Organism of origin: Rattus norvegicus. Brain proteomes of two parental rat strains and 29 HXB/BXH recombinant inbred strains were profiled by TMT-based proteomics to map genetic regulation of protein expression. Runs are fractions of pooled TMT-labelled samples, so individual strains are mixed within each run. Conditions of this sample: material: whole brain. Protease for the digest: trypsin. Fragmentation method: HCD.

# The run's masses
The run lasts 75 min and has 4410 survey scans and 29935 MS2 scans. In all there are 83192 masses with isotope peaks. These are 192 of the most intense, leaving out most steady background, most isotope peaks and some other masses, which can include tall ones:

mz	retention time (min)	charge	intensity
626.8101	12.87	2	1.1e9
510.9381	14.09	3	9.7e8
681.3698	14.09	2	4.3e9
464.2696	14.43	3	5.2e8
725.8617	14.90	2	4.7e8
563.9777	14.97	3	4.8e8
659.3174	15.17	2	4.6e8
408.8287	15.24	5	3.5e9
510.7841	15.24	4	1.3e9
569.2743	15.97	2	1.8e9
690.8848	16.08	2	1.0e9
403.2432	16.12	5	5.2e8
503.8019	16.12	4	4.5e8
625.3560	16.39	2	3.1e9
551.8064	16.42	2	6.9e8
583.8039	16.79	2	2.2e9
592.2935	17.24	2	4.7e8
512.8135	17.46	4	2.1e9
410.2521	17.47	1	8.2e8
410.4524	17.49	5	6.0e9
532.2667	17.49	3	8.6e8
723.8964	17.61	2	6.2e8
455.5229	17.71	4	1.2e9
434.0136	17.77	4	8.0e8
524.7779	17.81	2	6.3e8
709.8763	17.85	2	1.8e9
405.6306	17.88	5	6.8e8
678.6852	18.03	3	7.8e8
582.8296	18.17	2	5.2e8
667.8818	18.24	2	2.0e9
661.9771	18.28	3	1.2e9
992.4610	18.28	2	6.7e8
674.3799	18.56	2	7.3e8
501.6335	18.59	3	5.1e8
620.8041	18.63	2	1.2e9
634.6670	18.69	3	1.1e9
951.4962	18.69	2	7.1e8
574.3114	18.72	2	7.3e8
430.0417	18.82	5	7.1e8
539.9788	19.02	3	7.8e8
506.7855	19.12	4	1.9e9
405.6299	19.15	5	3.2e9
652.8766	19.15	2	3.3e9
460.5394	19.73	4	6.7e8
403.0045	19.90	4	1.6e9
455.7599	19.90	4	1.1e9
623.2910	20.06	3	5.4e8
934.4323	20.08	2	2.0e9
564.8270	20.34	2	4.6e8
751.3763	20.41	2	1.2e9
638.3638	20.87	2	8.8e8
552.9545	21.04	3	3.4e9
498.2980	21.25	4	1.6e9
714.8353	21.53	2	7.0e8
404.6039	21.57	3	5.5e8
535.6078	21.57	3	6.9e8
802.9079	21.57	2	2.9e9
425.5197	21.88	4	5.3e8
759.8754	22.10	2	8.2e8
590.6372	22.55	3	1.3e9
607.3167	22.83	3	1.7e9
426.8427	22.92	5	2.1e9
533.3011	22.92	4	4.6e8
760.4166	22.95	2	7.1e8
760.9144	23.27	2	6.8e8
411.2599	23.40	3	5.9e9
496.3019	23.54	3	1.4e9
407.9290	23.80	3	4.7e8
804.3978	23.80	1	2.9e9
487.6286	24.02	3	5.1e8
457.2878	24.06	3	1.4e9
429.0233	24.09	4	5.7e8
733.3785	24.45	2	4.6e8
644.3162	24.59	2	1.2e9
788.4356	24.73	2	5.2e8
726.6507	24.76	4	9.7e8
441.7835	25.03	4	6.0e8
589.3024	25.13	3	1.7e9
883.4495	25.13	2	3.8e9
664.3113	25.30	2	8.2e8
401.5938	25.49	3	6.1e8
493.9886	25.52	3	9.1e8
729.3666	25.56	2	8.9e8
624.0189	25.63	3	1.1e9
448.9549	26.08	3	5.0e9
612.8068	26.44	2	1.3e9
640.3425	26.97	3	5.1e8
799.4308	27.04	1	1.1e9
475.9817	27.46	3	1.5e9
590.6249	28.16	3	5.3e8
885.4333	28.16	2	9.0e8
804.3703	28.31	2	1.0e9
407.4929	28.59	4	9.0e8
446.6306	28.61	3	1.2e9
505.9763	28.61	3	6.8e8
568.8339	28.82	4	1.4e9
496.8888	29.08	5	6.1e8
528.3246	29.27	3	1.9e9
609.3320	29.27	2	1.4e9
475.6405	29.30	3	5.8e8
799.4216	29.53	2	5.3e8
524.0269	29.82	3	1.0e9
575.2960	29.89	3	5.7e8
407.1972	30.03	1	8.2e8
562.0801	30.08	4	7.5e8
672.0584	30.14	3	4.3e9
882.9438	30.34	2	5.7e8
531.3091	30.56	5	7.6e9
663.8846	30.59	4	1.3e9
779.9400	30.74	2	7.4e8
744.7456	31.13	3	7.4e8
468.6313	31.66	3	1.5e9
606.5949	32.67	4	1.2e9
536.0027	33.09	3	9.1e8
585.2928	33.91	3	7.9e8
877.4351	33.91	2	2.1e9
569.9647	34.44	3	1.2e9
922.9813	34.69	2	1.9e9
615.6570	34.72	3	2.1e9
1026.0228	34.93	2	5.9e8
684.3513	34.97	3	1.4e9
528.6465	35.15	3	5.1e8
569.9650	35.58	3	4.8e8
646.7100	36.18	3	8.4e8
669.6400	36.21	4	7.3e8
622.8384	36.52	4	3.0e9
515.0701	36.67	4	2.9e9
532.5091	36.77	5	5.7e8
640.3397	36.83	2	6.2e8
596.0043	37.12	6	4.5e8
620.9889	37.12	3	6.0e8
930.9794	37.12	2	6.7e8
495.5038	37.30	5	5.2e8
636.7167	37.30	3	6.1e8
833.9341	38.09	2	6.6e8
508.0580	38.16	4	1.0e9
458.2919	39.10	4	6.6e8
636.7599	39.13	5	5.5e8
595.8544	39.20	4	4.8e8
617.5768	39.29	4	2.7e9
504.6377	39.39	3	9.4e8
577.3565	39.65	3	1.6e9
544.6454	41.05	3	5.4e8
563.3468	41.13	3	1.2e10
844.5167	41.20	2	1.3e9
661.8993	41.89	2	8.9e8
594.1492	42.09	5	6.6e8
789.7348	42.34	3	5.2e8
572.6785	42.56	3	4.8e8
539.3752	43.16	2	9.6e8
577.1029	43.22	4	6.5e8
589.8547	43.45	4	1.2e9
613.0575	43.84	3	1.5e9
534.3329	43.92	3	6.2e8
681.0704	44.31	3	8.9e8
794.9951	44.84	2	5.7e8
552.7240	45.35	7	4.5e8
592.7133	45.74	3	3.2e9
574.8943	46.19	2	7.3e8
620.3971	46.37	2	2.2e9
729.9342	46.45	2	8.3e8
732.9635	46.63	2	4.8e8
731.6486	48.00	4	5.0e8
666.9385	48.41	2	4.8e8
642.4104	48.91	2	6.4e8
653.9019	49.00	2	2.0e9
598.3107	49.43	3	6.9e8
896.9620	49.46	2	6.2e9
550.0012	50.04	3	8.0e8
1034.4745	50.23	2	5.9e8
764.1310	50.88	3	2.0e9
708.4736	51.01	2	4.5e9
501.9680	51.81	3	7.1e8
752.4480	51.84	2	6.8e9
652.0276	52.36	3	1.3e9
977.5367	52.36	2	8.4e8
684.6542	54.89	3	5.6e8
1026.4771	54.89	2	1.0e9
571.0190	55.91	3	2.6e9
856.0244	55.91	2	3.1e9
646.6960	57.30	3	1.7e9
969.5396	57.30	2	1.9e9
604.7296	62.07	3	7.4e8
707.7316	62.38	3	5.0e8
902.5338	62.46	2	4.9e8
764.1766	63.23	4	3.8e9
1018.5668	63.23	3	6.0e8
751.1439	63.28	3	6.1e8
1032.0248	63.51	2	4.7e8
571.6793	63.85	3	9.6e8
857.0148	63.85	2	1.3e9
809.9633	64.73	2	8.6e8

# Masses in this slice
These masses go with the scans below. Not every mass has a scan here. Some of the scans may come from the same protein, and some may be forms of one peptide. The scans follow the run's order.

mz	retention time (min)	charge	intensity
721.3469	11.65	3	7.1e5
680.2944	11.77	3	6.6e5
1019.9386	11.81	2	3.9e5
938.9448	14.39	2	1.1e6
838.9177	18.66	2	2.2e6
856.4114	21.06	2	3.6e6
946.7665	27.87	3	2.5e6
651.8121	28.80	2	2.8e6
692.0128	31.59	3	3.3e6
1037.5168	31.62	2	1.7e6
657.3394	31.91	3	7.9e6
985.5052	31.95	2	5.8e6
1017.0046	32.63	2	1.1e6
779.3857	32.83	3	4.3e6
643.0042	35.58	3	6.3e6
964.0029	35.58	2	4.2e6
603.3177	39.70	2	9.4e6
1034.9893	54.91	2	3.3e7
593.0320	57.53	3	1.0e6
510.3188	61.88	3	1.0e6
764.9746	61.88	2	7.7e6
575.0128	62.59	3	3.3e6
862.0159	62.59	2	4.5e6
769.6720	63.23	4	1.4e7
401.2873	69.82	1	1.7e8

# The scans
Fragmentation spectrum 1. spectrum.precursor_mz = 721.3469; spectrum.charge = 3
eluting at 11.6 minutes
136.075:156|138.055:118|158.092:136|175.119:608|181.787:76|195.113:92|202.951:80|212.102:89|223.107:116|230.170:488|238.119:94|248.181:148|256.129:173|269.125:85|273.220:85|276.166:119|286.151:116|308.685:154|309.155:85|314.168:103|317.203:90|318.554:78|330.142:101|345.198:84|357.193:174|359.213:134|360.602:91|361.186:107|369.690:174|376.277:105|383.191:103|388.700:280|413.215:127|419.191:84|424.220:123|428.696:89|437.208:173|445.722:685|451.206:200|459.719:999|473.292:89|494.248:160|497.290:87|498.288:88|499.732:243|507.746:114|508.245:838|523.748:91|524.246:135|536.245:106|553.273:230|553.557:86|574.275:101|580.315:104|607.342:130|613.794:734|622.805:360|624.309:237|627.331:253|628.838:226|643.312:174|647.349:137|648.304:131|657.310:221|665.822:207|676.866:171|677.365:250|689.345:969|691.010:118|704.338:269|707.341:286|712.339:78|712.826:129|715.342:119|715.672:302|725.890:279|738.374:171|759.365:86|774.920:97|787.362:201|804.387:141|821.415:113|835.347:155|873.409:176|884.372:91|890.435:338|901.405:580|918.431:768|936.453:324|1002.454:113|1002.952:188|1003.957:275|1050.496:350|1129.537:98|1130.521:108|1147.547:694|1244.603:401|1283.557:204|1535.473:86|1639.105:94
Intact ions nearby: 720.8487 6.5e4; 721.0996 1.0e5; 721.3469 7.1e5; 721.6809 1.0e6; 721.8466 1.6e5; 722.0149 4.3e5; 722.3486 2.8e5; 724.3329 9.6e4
Peptide: (tmt)-EREC(cam)NPPNSQPASYQR
Posterior probability: 99%
Ion assignments:
m/z 459.72: b5^2+
m/z 508.25: b6^2+
m/z 918.43: b5
m/z 613.79: b8^2+
m/z 1147.55: y10
m/z 175.12: y1
m/z 901.41: b5-17
m/z 230.17: whole tag
m/z 1244.60: y11
m/z 622.81: y11^2+
m/z 1050.50: y9
m/z 890.44: a5
m/z 936.45: y8
m/z 715.67: p-17^3+
m/z 704.34: y6-17
m/z 627.33: b3-17
m/z 499.73: b6-17^2+
m/z 624.31: y5
m/z 553.27: y4
m/z 657.31: b9^2+
m/z 787.36: b4-17
m/z 451.21: b5-17^2+
m/z 256.13: int. PAS
m/z 136.08: imm. Y
m/z 804.39: b4
m/z 158.09: y1-17
m/z 524.25: int. PPNSQ
m/z 359.21: b1
m/z 648.30: b9-18^2+
m/z 712.83: b10-17^2+
m/z 715.34: p-18^3+
m/z 286.15: y2-17
m/z 1130.52: y10-17
m/z 361.19: y6^2+
m/z 536.25: y4-17
m/z 314.17: b3-17^2+
m/z 330.14: int. NSQ
m/z 574.28: y10^2+
m/z 1129.54: y10-18
m/z 238.12: int. PAS-18
m/z 195.11: int. PP
m/z 212.10: int. NP
m/z 498.29: b2-17
m/z 309.16: int. NPP
m/z 419.19: int. PASY
m/z 712.34: b10-18^2+

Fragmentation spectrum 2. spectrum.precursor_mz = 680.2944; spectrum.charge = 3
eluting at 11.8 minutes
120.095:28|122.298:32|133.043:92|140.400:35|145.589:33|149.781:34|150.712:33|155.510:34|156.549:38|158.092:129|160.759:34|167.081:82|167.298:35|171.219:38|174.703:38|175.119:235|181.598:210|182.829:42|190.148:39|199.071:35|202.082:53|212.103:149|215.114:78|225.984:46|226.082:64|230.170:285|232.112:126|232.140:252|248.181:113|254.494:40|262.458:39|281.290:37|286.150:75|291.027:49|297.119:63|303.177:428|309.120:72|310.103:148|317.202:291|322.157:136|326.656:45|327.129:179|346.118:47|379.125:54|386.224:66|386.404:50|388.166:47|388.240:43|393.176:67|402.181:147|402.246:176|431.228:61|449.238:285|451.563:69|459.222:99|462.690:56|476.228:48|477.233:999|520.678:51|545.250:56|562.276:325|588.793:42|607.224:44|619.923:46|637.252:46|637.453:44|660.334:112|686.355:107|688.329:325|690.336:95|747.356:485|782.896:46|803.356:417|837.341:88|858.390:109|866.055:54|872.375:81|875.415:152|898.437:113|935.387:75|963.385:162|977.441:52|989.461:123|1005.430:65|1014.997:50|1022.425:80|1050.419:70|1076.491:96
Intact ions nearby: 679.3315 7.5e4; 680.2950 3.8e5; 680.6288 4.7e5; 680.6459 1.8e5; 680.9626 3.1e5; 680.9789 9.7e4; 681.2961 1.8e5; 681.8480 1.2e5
Peptide: (tmt)-SC(cam)PNDC(cam)SNQGQC(cam)VAGR
Posterior probability: 99%
Ion assignments:
m/z 477.23: b2
m/z 747.36: y7
m/z 303.18: y3
m/z 803.36: b5
m/z 562.28: y5
m/z 688.33: b4
m/z 317.20: b1
m/z 449.24: a2
m/z 230.17: whole tag
m/z 232.14: y2
m/z 175.12: y1
m/z 327.13: int. PND
m/z 402.25: y4
m/z 963.39: b6
m/z 875.42: y8
m/z 212.10: int. PN
m/z 158.09: y1-17
m/z 989.46: y9
m/z 660.33: a4
m/z 858.39: y8-17
m/z 459.22: b2-18
m/z 1076.49: y10
m/z 690.34: y6
m/z 133.04: imm. C(cam)
m/z 1022.43: a7
m/z 215.11: y2-17
m/z 935.39: a6
m/z 286.15: y3-17
m/z 1050.42: b7
m/z 545.25: y5-17
m/z 202.08: int. SN
m/z 388.17: int. QC(cam)V
m/z 346.12: int. GQC(cam)
Likely co-fragmented peptide: (tmt)-SAC(cam)C(cam)EPAHPDGTAGPGAR, 3+, precursor 680.65. Ions: b2 388.24, y8 686.36, b5 837.34, y10 898.44, b7 1005.43

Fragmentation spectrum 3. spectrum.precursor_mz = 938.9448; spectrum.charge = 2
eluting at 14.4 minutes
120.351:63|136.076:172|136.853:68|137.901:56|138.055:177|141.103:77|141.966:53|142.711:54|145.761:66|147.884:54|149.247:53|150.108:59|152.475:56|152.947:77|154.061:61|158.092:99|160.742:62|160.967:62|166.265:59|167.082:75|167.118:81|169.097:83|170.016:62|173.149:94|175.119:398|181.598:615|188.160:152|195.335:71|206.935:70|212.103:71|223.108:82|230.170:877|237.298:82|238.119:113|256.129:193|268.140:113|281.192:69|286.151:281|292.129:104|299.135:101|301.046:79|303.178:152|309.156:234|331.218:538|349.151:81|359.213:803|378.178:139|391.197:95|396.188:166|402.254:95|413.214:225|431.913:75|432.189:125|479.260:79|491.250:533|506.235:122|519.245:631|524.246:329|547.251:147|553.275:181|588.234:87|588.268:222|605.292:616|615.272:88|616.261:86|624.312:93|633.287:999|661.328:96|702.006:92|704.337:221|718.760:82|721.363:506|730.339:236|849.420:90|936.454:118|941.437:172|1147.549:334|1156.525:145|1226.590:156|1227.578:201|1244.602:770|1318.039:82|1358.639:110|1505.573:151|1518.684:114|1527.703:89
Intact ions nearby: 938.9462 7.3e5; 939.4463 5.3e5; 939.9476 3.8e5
Relative to scan 1, the neutral mass is about 285.14 Da lighter. Shared peaks include that scan's b1, y1, y4, y5, y8, y10 and y11. Shifted by that mass: scan 1's b4 to 519.25 (b2 here), b5 to 633.29 (b3 here).
Peptide: (tmt)-EC(cam)NPPNSQPASYQR
Posterior probability: 99%
Ion assignments:
m/z 633.29: b3
m/z 230.17: whole tag
m/z 359.21: b1
m/z 1244.60: y11
m/z 519.25: b2
m/z 605.29: a3
m/z 331.22: a1
m/z 491.25: a2
m/z 721.36: y6
m/z 175.12: y1
m/z 1147.55: y10
m/z 524.25: int. PPNSQ
m/z 286.15: y2-17
m/z 730.34: b4
m/z 309.16: int. NPP
m/z 704.34: y6-17
m/z 1227.58: y11-17
m/z 256.13: int. PAS
m/z 553.28: y4
m/z 136.08: imm. Y
m/z 941.44: b6
m/z 396.19: int. PPNS
m/z 1226.59: y11-18
m/z 303.18: y2
m/z 547.25: int. PASYQ
m/z 1156.53: b8
m/z 936.45: y8
m/z 1518.68: y13
m/z 238.12: int. PAS-18
m/z 1358.64: y12
m/z 292.13: int. YQ
m/z 299.14: int. PNS
m/z 158.09: y1-17
m/z 624.31: y5
m/z 849.42: y7
m/z 615.27: b3-18
m/z 616.26: b3-17
m/z 169.10: int. PA
m/z 141.10: int. PA-28
m/z 212.10: int. NP

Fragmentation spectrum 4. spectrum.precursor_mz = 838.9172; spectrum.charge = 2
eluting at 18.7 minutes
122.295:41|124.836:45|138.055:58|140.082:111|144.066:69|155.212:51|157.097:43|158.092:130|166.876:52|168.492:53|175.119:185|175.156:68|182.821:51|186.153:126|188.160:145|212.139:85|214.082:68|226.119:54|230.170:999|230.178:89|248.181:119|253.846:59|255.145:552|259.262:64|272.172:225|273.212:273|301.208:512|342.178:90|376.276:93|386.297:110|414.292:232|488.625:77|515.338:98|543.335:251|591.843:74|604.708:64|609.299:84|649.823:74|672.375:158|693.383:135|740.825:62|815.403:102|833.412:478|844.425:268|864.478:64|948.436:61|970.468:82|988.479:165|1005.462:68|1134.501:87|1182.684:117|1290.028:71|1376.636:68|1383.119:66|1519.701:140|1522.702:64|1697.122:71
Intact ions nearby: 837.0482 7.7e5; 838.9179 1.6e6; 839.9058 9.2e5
Peptide: (tmt)-ALEEGDGSVSGSSPR
Posterior probability: 99%
Ion assignments:
m/z 230.17: whole tag
m/z 255.15: y2-17
m/z 301.21: b1
m/z 833.41: y9
m/z 273.21: a1
m/z 844.43: b6
m/z 543.34: b3
m/z 414.29: b2
m/z 272.17: y2
m/z 175.12: y1
m/z 988.48: b8
m/z 672.38: b4
m/z 158.09: y1-17
m/z 386.30: a2
m/z 815.40: y9-18
m/z 515.34: a3
m/z 342.18: y3-17
m/z 1134.50: y12
m/z 970.47: b8-18
m/z 1376.64: y14
m/z 1005.46: y11
m/z 948.44: y10

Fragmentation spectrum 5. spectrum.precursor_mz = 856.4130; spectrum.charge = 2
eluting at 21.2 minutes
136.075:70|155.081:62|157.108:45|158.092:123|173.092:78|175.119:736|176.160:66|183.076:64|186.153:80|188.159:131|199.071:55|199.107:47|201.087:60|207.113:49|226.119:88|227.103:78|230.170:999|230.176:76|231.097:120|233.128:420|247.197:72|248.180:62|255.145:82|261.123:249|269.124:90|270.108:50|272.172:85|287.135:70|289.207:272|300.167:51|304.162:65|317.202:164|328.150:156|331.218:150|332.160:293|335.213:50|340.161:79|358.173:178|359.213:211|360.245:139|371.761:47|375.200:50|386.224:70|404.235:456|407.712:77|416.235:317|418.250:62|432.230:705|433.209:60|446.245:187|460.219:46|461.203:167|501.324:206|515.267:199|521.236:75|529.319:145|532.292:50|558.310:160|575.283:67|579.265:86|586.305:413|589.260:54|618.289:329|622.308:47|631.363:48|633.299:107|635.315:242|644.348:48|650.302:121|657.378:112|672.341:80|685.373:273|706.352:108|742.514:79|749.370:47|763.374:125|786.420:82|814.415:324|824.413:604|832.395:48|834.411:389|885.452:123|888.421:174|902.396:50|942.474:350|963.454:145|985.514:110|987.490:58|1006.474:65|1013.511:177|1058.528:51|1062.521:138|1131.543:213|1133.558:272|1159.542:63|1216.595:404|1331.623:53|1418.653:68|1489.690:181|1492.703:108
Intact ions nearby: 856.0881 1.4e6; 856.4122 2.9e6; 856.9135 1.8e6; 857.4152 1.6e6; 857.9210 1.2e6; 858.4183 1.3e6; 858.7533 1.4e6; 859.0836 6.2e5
Peptide: (tmt)-SDM(ox)AVEAGAPYAER
Posterior probability: 99%
Ion assignments:
m/z 230.17: whole tag
m/z 175.12: y1
m/z 432.23: b2
m/z 824.41: p-64^2+
m/z 404.24: a2
m/z 586.31: b4-64
m/z 1216.60: y12-64
m/z 834.41: y8
m/z 942.47: b8-64
m/z 618.29: y5-17
m/z 814.42: b6-64
m/z 332.16: int. APY
m/z 685.37: b5-64
m/z 1133.56: y11
m/z 289.21: a1
m/z 635.32: y5
m/z 515.27: b3-64
m/z 358.17: y3-17
m/z 1013.51: b9-64
m/z 461.20: int. PYAE
m/z 317.20: b1
m/z 963.45: y9
m/z 1062.52: y10
m/z 763.37: y7
m/z 885.45: b7-64
m/z 158.09: y1-17
m/z 650.30: b4
m/z 706.35: y6
m/z 226.12: int. GAP
m/z 579.27: b3
m/z 521.24: y4-17
m/z 136.08: imm. Y
m/z 287.14: y2-17
m/z 304.16: y2
m/z 1006.47: b8
m/z 1331.62: y13-64
m/z 375.20: y3
m/z 749.37: b5
m/z 622.31: a4
m/z 157.11: y1-18

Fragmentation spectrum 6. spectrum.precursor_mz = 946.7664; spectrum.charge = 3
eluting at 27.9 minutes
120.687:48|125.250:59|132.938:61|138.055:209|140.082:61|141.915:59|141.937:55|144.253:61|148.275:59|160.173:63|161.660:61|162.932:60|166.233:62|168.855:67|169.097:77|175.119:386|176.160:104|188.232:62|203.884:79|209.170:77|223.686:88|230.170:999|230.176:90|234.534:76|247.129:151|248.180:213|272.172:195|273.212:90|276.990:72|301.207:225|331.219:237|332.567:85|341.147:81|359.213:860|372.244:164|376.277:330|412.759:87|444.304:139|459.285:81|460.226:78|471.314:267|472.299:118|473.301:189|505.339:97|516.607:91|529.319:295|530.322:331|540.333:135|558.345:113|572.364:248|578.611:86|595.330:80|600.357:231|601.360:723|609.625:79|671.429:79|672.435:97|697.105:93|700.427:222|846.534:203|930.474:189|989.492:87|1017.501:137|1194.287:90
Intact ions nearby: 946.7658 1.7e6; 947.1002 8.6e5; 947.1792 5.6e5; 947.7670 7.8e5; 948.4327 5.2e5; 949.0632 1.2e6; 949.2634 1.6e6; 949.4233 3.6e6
Peptide: (tmt)-AAVSEQDSLNNNESC(cam)LSSC(cam)EAAPR
Posterior probability: 90%
Ion assignments:
m/z 230.17: whole tag
m/z 175.12: y1
m/z 471.31: b3
m/z 301.21: b1
m/z 272.17: y2
m/z 930.47: b7
m/z 372.24: b2
m/z 1017.50: b8
m/z 540.33: b4-18
m/z 558.35: b4
m/z 273.21: a1

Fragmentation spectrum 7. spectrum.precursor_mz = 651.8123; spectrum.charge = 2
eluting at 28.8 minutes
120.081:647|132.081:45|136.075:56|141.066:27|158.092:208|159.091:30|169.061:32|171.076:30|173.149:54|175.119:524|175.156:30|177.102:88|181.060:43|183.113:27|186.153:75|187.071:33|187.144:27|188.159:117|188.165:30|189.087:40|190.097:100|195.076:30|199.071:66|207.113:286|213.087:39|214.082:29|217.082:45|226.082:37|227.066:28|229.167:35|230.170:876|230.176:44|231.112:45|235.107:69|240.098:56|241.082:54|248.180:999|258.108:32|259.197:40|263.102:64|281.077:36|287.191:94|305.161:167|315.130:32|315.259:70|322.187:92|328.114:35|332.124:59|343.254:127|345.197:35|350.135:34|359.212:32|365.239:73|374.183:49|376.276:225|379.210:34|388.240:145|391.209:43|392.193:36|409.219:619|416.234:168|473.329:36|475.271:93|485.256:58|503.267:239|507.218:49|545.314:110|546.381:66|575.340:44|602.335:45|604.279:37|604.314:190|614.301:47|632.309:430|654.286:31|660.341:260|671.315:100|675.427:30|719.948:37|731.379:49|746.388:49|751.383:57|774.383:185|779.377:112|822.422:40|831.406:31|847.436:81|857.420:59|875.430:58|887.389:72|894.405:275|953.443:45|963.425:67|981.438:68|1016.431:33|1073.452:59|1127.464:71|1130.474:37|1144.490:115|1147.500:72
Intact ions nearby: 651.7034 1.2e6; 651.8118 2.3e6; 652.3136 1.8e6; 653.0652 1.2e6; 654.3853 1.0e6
Peptide: (tmt)-GESEFDSFR
Posterior probability: 99%
Ion assignments:
m/z 230.17: whole tag
m/z 120.08: imm. F
m/z 409.22: y3
m/z 175.12: y1
m/z 632.31: b4
m/z 207.11: int. SF-28
m/z 894.41: b6
m/z 503.27: b3
m/z 158.09: y1-17
m/z 604.31: a4
m/z 416.23: b2
m/z 305.16: y2-17
m/z 388.24: a2
m/z 779.38: b5
m/z 671.32: y5
m/z 287.19: b1
m/z 475.27: a3
m/z 322.19: y2
m/z 887.39: y7
m/z 235.11: int. SF
m/z 981.44: b7
m/z 963.43: b7-18
m/z 199.07: int. ES-18
m/z 263.10: int. FD
m/z 332.12: int. FDS-18
m/z 485.26: b3-18
m/z 751.38: a5
m/z 507.22: y4-17
m/z 614.30: b4-18
m/z 953.44: a7
m/z 217.08: int. ES
m/z 391.21: y3-18
m/z 259.20: a1
m/z 189.09: int. ES-28
m/z 392.19: y3-17
m/z 350.14: int. FDS
m/z 1016.43: y8
m/z 654.29: y5-17

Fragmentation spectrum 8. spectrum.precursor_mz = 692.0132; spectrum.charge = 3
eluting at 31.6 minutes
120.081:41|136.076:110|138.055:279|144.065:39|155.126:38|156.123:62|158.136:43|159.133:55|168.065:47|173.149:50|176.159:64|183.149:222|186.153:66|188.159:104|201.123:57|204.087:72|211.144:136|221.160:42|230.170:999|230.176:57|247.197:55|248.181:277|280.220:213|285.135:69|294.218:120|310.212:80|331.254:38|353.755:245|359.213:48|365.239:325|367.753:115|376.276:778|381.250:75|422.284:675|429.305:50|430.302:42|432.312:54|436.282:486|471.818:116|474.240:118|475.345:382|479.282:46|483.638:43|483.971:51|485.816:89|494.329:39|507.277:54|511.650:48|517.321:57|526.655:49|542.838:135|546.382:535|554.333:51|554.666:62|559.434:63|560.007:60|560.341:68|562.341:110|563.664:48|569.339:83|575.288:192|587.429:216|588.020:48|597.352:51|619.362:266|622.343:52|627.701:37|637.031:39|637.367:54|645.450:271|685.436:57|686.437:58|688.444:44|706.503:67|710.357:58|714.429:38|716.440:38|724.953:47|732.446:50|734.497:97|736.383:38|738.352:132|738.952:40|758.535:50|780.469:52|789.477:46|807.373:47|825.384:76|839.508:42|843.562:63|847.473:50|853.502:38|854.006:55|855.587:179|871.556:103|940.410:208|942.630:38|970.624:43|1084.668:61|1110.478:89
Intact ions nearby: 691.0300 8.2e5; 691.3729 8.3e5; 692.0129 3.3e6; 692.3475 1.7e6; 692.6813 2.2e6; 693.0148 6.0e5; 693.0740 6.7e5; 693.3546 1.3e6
Peptide: (tmt)-EDTYSDTSVDLGGEK(tmt)
Posterior probability: 99%
Ion assignments:
m/z 230.17: whole tag
m/z 376.28: y1
m/z 619.36: y4
m/z 940.41: b6
m/z 575.29: b3
m/z 738.35: b4
m/z 474.24: b2
m/z 562.34: y3
m/z 136.08: imm. Y
m/z 1110.48: b8-18
m/z 825.38: b5
m/z 710.36: a4
m/z 847.47: y6
m/z 732.45: y5
m/z 359.21: b1
m/z 807.37: b5-18
m/z 714.43: y5-18

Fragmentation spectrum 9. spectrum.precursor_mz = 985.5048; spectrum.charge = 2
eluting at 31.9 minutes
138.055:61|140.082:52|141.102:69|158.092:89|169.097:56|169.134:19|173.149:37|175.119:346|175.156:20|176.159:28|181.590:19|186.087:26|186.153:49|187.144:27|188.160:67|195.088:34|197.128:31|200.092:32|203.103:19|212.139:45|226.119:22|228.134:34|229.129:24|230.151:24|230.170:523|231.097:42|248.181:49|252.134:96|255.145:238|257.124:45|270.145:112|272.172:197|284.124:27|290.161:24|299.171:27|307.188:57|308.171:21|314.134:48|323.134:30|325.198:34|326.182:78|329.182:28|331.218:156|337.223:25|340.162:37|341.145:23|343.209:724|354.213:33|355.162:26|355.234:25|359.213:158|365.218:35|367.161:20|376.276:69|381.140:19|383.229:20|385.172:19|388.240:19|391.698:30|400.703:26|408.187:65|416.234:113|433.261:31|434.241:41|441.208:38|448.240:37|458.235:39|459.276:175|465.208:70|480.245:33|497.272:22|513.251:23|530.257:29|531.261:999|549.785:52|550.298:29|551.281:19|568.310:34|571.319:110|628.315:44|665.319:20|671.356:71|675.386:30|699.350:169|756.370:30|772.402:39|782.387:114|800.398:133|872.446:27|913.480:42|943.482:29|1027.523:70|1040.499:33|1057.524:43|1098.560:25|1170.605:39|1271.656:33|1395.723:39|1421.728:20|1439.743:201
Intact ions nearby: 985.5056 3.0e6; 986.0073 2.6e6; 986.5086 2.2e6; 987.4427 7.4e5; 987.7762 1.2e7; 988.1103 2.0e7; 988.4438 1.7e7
Peptide: (tmt)-EGDPATINAATEIDAPR
Posterior probability: 99%
Ion assignments:
m/z 531.26: b3
m/z 343.21: y3
m/z 230.17: whole tag
m/z 175.12: y1
m/z 255.15: y2-17
m/z 1439.74: y14
m/z 272.17: y2
m/z 699.35: b5
m/z 359.21: b1
m/z 331.22: a1
m/z 800.40: b6
m/z 782.39: b6-18
m/z 416.23: b2
m/z 270.15: int. PAT
m/z 571.32: y5
m/z 252.13: int. PAT-18
m/z 158.09: y1-17
m/z 326.18: y3-17
m/z 671.36: a5
m/z 1027.52: b8
m/z 141.10: int. PA-28
m/z 169.10: int. PA
m/z 257.12: int. NAA
m/z 628.32: b4
m/z 1057.52: y10
m/z 231.10: int. TE
m/z 913.48: b7
m/z 1170.61: y11
m/z 458.24: y4
m/z 772.40: a6
m/z 441.21: y4-17
m/z 568.31: int. PATINA
m/z 228.13: int. IN
m/z 325.20: y3-18
m/z 1271.66: y12
m/z 1040.50: y10-17
m/z 943.48: y9
m/z 329.18: int. TIN
m/z 284.12: int. DPA
m/z 872.45: y8
m/z 299.17: int. INA
m/z 186.09: int. NA
m/z 1098.56: b9
m/z 341.15: int. GDPA
m/z 513.25: b3-18
m/z 497.27: int. PATIN
m/z 1421.73: y14-18
m/z 383.23: int. PATI
m/z 203.10: int. TE-28
m/z 385.17: int. DPAT
m/z 388.24: a2

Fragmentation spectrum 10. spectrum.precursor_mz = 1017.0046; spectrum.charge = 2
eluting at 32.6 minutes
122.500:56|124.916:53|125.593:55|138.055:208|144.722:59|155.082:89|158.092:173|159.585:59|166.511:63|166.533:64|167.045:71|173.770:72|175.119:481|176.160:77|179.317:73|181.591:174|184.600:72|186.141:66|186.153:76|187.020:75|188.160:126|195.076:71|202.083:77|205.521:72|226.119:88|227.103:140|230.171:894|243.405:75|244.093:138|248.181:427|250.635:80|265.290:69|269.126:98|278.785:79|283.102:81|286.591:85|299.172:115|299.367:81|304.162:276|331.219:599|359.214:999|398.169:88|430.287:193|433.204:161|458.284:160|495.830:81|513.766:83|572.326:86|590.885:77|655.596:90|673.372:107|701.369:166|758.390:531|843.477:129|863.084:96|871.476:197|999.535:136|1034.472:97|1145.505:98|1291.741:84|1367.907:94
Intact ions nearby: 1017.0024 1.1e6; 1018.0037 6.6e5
Peptide: (tmt)-EVNEGIQALSNSEEER
Posterior probability: 99%
Ion assignments:
m/z 359.21: b1
m/z 230.17: whole tag
m/z 331.22: a1
m/z 758.39: b5
m/z 175.12: y1
m/z 304.16: y2
m/z 871.48: b6
m/z 430.29: a2
m/z 158.09: y1-17
m/z 701.37: b4
m/z 433.20: y3
m/z 458.28: b2
m/z 244.09: int. NE
m/z 999.54: b7
m/z 843.48: a6
m/z 299.17: int. GIQ
m/z 673.37: a4
m/z 1145.51: y10-17
m/z 1034.47: y9
m/z 572.33: b3
m/z 202.08: int. SN

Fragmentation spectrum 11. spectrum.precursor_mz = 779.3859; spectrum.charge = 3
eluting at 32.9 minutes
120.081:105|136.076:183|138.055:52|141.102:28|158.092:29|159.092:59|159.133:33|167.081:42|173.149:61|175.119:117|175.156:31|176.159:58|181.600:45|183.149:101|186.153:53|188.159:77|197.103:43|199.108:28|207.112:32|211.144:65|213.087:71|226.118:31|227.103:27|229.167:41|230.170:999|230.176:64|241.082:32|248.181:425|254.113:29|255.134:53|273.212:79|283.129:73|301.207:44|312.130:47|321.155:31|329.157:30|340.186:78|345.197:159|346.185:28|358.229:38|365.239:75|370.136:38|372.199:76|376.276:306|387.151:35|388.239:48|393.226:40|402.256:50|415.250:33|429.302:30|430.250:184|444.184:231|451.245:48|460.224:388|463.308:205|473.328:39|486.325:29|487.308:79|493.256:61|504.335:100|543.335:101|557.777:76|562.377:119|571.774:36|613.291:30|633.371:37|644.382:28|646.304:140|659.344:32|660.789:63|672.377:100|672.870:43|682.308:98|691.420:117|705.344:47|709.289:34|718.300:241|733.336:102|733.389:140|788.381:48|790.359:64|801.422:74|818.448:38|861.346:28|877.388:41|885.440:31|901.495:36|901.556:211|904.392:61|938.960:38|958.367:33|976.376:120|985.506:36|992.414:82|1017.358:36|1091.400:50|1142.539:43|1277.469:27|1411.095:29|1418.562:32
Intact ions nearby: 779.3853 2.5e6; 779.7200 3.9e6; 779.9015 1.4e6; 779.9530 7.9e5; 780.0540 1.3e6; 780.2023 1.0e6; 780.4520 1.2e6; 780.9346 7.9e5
Peptide: (tmt)-DDWSGSDGRDDPIEVSK(tmt)
Posterior probability: 99%
Ion assignments:
m/z 230.17: whole tag
m/z 460.22: b2
m/z 376.28: y1
m/z 718.30: b11^2+
m/z 444.18: int. DGRD
m/z 901.56: y6
m/z 463.31: y2
m/z 345.20: b1
m/z 646.30: b3
m/z 562.38: y3
m/z 691.42: y4
m/z 733.34: b4
m/z 992.41: b7
m/z 340.19: int. PIE
m/z 790.36: b5
m/z 660.79: b10^2+
m/z 159.09: imm. W
m/z 705.34: a4
m/z 672.87: y10^2+
m/z 877.39: b6
m/z 938.96: y15^2+
m/z 709.29: b11-18^2+
m/z 1418.56: b11-17
m/z 329.16: int. DGR

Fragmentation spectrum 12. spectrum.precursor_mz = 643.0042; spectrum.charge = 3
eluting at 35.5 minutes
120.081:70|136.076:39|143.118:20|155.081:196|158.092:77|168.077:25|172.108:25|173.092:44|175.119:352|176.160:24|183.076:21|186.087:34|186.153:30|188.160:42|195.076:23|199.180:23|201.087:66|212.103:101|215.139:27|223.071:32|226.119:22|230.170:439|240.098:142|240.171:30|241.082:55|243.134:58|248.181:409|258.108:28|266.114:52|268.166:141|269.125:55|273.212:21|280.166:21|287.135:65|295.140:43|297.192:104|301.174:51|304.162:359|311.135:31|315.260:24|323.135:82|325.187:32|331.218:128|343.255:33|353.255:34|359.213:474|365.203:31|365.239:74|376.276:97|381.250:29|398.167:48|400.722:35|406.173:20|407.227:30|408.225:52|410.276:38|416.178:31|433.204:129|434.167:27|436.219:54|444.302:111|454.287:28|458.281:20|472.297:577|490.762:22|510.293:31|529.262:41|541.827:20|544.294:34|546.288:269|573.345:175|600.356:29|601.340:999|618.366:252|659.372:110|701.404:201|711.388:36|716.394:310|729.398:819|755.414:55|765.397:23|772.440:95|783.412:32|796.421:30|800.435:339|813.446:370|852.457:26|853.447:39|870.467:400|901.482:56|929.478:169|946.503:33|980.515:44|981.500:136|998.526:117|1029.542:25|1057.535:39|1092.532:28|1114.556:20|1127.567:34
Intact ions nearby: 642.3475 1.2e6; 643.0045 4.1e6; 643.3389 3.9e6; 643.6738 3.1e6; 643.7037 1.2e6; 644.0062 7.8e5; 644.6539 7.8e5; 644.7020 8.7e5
Peptide: (tmt)-ELEQAEQGPGLLEER
Posterior probability: 99%
Ion assignments:
m/z 601.34: b3
m/z 729.40: b4
m/z 472.30: b2
m/z 359.21: b1
m/z 230.17: whole tag
m/z 870.47: y8
m/z 813.45: y7
m/z 304.16: y2
m/z 175.12: y1
m/z 800.44: b5
m/z 716.39: y6
m/z 546.29: y4
m/z 701.40: a4
m/z 155.08: int. GP
m/z 573.35: a3
m/z 929.48: b6
m/z 240.10: int. EQ-18
m/z 268.17: int. PGL
m/z 981.50: y9-17
m/z 433.20: y3
m/z 331.22: a1
m/z 998.53: y9
m/z 444.30: a2
m/z 659.37: y5
m/z 212.10: int. GPG
m/z 772.44: a5
m/z 158.09: y1-17
m/z 201.09: int. AE
m/z 287.14: y2-17
m/z 243.13: int. LE
m/z 901.48: a6
m/z 173.09: int. AE-28
m/z 980.52: y9-18
m/z 529.26: y4-17
m/z 853.45: y8-17
m/z 1057.54: b7
m/z 711.39: b4-18
m/z 1127.57: y10
m/z 186.09: int. QG
m/z 783.41: b5-17
m/z 325.19: int. GPGL
m/z 416.18: y3-17
m/z 510.29: int. PGLLE
m/z 407.23: y7^2+
m/z 796.42: y7-17
m/z 381.25: int. PGLL
m/z 258.11: int. EQ
m/z 454.29: b2-18
m/z 215.14: int. LE-28
m/z 852.46: y8-18
m/z 1029.54: a7
m/z 490.76: y9-18^2+
m/z 183.08: int. AE-18
m/z 1114.56: b8

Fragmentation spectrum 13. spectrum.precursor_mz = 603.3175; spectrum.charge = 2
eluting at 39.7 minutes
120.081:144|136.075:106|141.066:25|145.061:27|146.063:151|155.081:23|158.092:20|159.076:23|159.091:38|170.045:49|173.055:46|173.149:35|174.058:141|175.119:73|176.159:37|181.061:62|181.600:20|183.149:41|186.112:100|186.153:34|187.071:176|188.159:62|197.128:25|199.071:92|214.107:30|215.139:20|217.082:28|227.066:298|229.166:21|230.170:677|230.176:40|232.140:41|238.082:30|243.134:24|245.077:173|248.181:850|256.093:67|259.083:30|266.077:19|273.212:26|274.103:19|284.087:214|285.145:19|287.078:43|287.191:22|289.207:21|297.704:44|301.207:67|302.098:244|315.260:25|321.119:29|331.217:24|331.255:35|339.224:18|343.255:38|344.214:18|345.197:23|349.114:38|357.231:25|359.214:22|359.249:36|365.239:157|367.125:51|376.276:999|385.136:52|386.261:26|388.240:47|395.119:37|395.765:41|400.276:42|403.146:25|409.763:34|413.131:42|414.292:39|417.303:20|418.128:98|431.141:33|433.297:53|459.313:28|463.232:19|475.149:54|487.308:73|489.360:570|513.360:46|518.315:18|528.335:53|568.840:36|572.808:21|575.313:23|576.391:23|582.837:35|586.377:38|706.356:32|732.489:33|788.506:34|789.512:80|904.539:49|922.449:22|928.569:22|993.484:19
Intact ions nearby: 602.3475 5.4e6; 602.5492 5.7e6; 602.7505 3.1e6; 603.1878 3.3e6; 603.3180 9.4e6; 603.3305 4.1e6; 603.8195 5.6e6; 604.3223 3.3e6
Peptide: (ac)-MEDGELIK(tmt)
Posterior probability: 95%
Ion assignments:
m/z 376.28: y1
m/z 230.17: whole tag
m/z 489.36: y2
m/z 302.10: int. EDG
m/z 284.09: int. EDG-18
m/z 146.06: a1
m/z 174.06: b1
m/z 418.13: b3
m/z 475.15: b4
m/z 359.25: y1-17
m/z 788.51: y5
m/z 431.14: int. EDGE

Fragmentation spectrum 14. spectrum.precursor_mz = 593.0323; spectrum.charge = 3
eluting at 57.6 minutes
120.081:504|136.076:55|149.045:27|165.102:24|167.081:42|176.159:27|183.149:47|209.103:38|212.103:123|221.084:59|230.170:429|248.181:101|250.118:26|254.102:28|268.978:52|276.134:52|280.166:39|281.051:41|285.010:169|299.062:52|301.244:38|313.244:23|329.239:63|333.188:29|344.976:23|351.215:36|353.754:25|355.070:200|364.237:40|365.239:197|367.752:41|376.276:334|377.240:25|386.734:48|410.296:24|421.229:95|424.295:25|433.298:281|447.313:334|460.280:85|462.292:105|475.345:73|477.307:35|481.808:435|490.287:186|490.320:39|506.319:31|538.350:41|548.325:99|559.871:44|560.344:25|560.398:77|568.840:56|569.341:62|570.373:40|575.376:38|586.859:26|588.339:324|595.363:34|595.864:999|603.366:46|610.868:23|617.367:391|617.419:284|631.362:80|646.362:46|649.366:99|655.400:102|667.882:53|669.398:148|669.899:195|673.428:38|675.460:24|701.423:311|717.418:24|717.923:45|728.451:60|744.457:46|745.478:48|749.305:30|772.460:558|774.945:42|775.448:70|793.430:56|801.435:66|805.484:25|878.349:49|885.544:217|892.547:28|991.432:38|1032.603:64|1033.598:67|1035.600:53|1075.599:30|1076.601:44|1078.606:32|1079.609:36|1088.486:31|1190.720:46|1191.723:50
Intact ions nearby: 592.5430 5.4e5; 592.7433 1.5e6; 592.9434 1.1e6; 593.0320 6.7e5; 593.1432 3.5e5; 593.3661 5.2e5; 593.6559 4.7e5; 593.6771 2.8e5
Peptide: (tmt)-VMQLALFQGIAK(tmt)
Posterior probability: 99%
Ion assignments:
m/z 772.46: b5
m/z 120.08: imm. F
m/z 230.17: whole tag
m/z 376.28: y1
m/z 447.31: y2
m/z 588.34: b3
m/z 701.42: b4
m/z 617.42: y4
m/z 885.54: b6
m/z 460.28: b2
m/z 560.40: y3
m/z 1033.60: b7 isotope
m/z 1032.60: b7
m/z 329.24: b1
m/z 728.45: y5-17
m/z 745.48: y5
m/z 301.24: a1
m/z 673.43: a4
m/z 892.55: y6
m/z 560.34: a3

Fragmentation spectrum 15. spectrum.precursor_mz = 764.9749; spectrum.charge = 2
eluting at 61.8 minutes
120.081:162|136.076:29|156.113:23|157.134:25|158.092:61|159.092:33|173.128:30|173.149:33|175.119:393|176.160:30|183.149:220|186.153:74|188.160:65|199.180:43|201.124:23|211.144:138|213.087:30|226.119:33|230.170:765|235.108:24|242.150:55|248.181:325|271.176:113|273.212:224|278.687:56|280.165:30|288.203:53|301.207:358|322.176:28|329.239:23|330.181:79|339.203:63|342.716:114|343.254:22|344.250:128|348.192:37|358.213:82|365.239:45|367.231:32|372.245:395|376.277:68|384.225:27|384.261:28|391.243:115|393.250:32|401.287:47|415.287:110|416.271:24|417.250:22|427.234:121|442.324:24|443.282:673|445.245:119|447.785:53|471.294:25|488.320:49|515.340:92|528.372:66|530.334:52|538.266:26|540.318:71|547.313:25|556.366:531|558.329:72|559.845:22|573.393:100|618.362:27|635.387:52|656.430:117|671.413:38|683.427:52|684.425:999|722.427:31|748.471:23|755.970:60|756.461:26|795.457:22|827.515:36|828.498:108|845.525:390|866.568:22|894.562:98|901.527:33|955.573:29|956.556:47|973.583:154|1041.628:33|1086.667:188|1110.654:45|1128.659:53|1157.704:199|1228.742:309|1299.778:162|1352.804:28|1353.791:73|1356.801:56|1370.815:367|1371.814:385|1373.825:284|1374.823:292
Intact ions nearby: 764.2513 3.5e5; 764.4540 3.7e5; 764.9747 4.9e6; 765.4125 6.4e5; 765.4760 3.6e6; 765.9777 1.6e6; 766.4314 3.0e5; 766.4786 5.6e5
Peptide: (tmt)-AAALQPLFSLIR
Posterior probability: 99%
Ion assignments:
m/z 684.43: b5
m/z 230.17: whole tag
m/z 443.28: b3
m/z 556.37: b4
m/z 372.25: b2
m/z 175.12: y1
m/z 845.53: y7
m/z 301.21: b1
m/z 1228.74: y11
m/z 273.21: a1
m/z 183.15: int. PL-28
m/z 1157.70: y10
m/z 1086.67: y9
m/z 120.08: imm. F
m/z 973.58: y8
m/z 211.14: int. PL
m/z 344.25: a2
m/z 445.25: int. PLFS
m/z 656.43: a5
m/z 271.18: y2-17
m/z 415.29: a3
m/z 828.50: y7-17
m/z 894.56: b7
m/z 358.21: int. PLF
m/z 330.18: int. LFS-18
m/z 558.33: int. PLFSL
m/z 528.37: a4
m/z 339.20: int. LQP
m/z 158.09: y1-17
m/z 755.97: p-18^2+
m/z 242.15: int. LQ
m/z 288.20: y2
m/z 1128.66: b9
m/z 635.39: y5
m/z 488.32: y4
m/z 401.29: y3
m/z 956.56: y8-17
m/z 1110.65: b9-18
m/z 671.41: int. PLFSLI
m/z 348.19: int. LFS
m/z 827.52: y7-18
m/z 226.12: int. QP
m/z 1041.63: b8
m/z 173.13: int. SL-28
m/z 955.57: y8-18
m/z 384.26: y3-17
m/z 618.36: y5-17
m/z 384.23: int. AALQ
m/z 756.46: p-17^2+
m/z 471.29: y4-17
m/z 235.11: int. FS
m/z 201.12: int. SL
m/z 748.47: y6
m/z 866.57: a7

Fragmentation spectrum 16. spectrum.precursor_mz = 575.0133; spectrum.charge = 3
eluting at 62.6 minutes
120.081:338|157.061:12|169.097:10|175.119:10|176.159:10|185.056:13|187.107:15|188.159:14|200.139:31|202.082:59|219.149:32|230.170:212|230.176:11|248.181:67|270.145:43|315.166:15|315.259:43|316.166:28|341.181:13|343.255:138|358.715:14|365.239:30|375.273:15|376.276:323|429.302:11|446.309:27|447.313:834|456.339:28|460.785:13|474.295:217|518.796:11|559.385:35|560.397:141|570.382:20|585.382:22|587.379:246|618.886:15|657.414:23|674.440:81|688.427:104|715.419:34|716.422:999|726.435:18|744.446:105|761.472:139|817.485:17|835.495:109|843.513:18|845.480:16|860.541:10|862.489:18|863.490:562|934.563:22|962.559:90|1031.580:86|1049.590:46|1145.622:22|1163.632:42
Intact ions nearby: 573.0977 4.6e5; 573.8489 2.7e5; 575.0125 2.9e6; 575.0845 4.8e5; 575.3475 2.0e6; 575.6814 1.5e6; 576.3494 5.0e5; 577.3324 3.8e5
Peptide: (tmt)-LMLEFVSNIAK(tmt)
Posterior probability: 99%
Ion assignments:
m/z 716.42: b4
m/z 447.31: y2
m/z 863.49: b5
m/z 120.08: imm. F
m/z 376.28: y1
m/z 587.38: b3
m/z 474.30: b2
m/z 230.17: whole tag
m/z 560.40: y3
m/z 761.47: y5
m/z 343.26: b1
m/z 835.50: a5
m/z 744.45: y5-17
m/z 688.43: a4
m/z 962.56: b6
m/z 1031.58: b7-18
m/z 674.44: y4
m/z 202.08: int. SN
m/z 1049.59: b7
m/z 315.26: a1
m/z 1163.63: b8
m/z 559.39: a3
m/z 657.41: y4-17
m/z 1145.62: b8-18
m/z 934.56: a6
m/z 843.51: y6-17
m/z 845.48: b5-18
m/z 315.17: int. SNI
m/z 187.11: int. VS
m/z 429.30: y2-18
m/z 860.54: y6
m/z 169.10: int. VS-18

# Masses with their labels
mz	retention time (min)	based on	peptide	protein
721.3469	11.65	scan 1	(tmt)-EREC(cam)NPPNSQPASYQR	Ppig
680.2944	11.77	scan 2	(tmt)-SC(cam)PNDC(cam)SNQGQC(cam)VAGR	Tnc
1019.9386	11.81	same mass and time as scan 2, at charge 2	(tmt)-SC(cam)PNDC(cam)SNQGQC(cam)VAGR	Tnc
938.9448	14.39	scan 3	(tmt)-EC(cam)NPPNSQPASYQR	Ppig
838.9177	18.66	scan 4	(tmt)-ALEEGDGSVSGSSPR	Fnbp4
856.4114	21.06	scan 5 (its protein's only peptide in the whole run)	(tmt)-SDM(ox)AVEAGAPYAER	Igsf8 (rests on one peptide)
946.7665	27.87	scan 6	(tmt)-AAVSEQDSLNNNESC(cam)LSSC(cam)EAAPR	Cnst
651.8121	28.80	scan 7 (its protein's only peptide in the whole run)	(tmt)-GESEFDSFR	Ythdc2 (rests on one peptide)
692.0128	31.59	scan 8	(tmt)-EDTYSDTSVDLGGEK(tmt)	Nup133
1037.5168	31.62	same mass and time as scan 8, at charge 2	(tmt)-EDTYSDTSVDLGGEK(tmt)	Nup133
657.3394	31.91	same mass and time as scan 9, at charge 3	(tmt)-EGDPATINAATEIDAPR	Tnc
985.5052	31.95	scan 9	(tmt)-EGDPATINAATEIDAPR	Tnc
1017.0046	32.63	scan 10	(tmt)-EVNEGIQALSNSEEER	Fnbp4
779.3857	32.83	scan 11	(tmt)-DDWSGSDGRDDPIEVSK(tmt)	Nup133
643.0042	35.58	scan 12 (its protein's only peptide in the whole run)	(tmt)-ELEQAEQGPGLLEER	Doc2a (rests on one peptide)
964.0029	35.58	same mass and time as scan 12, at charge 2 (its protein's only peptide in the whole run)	(tmt)-ELEQAEQGPGLLEER	Doc2a (rests on one peptide)
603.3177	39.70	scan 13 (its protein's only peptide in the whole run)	(ac)-MEDGELIK(tmt)	Eif2b1 (rests on one peptide)
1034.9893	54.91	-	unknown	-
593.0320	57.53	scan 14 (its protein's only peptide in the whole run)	(tmt)-VMQLALFQGIAK(tmt)	Ppwd1 (rests on one peptide)
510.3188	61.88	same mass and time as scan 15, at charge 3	(tmt)-AAALQPLFSLIR	Cnst
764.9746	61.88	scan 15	(tmt)-AAALQPLFSLIR	Cnst
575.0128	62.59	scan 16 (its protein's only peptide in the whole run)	(tmt)-LMLEFVSNIAK(tmt)	Coch (rests on one peptide)
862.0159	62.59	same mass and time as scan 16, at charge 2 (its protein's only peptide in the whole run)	(tmt)-LMLEFVSNIAK(tmt)	Coch (rests on one peptide)
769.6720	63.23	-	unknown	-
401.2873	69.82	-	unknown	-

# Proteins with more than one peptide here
- Scans 1 and 3: 2 peptides of Peptidyl-prolyl cis-trans isomerase G (Ppig, O55035). These scans cover residues 305-320 of its 752 residues.
- Scans 2 and 9: 2 peptides of Tenascin (Tnc, A0A8I6ARC1). These scans cover residues 593-608 and 973-989 of its 2202 residues.
- Scans 4 and 10: 2 peptides of Formin-binding protein 4 (Fnbp4, A6HN70). These scans cover residues 353-368 and 473-487 of its 1068 residues.
- Scans 6 and 15: 2 peptides of Consortin, connexin sorting protein (Cnst, A0A8I5ZKG8). These scans cover residues 144-167 and 236-247 of its 786 residues.
- Scans 8 and 11: 2 peptides of Nuclear pore complex protein Nup133 (Nup133, D3Z8B2). These scans cover residues 192-206 and 1079-1095 of its 1154 residues.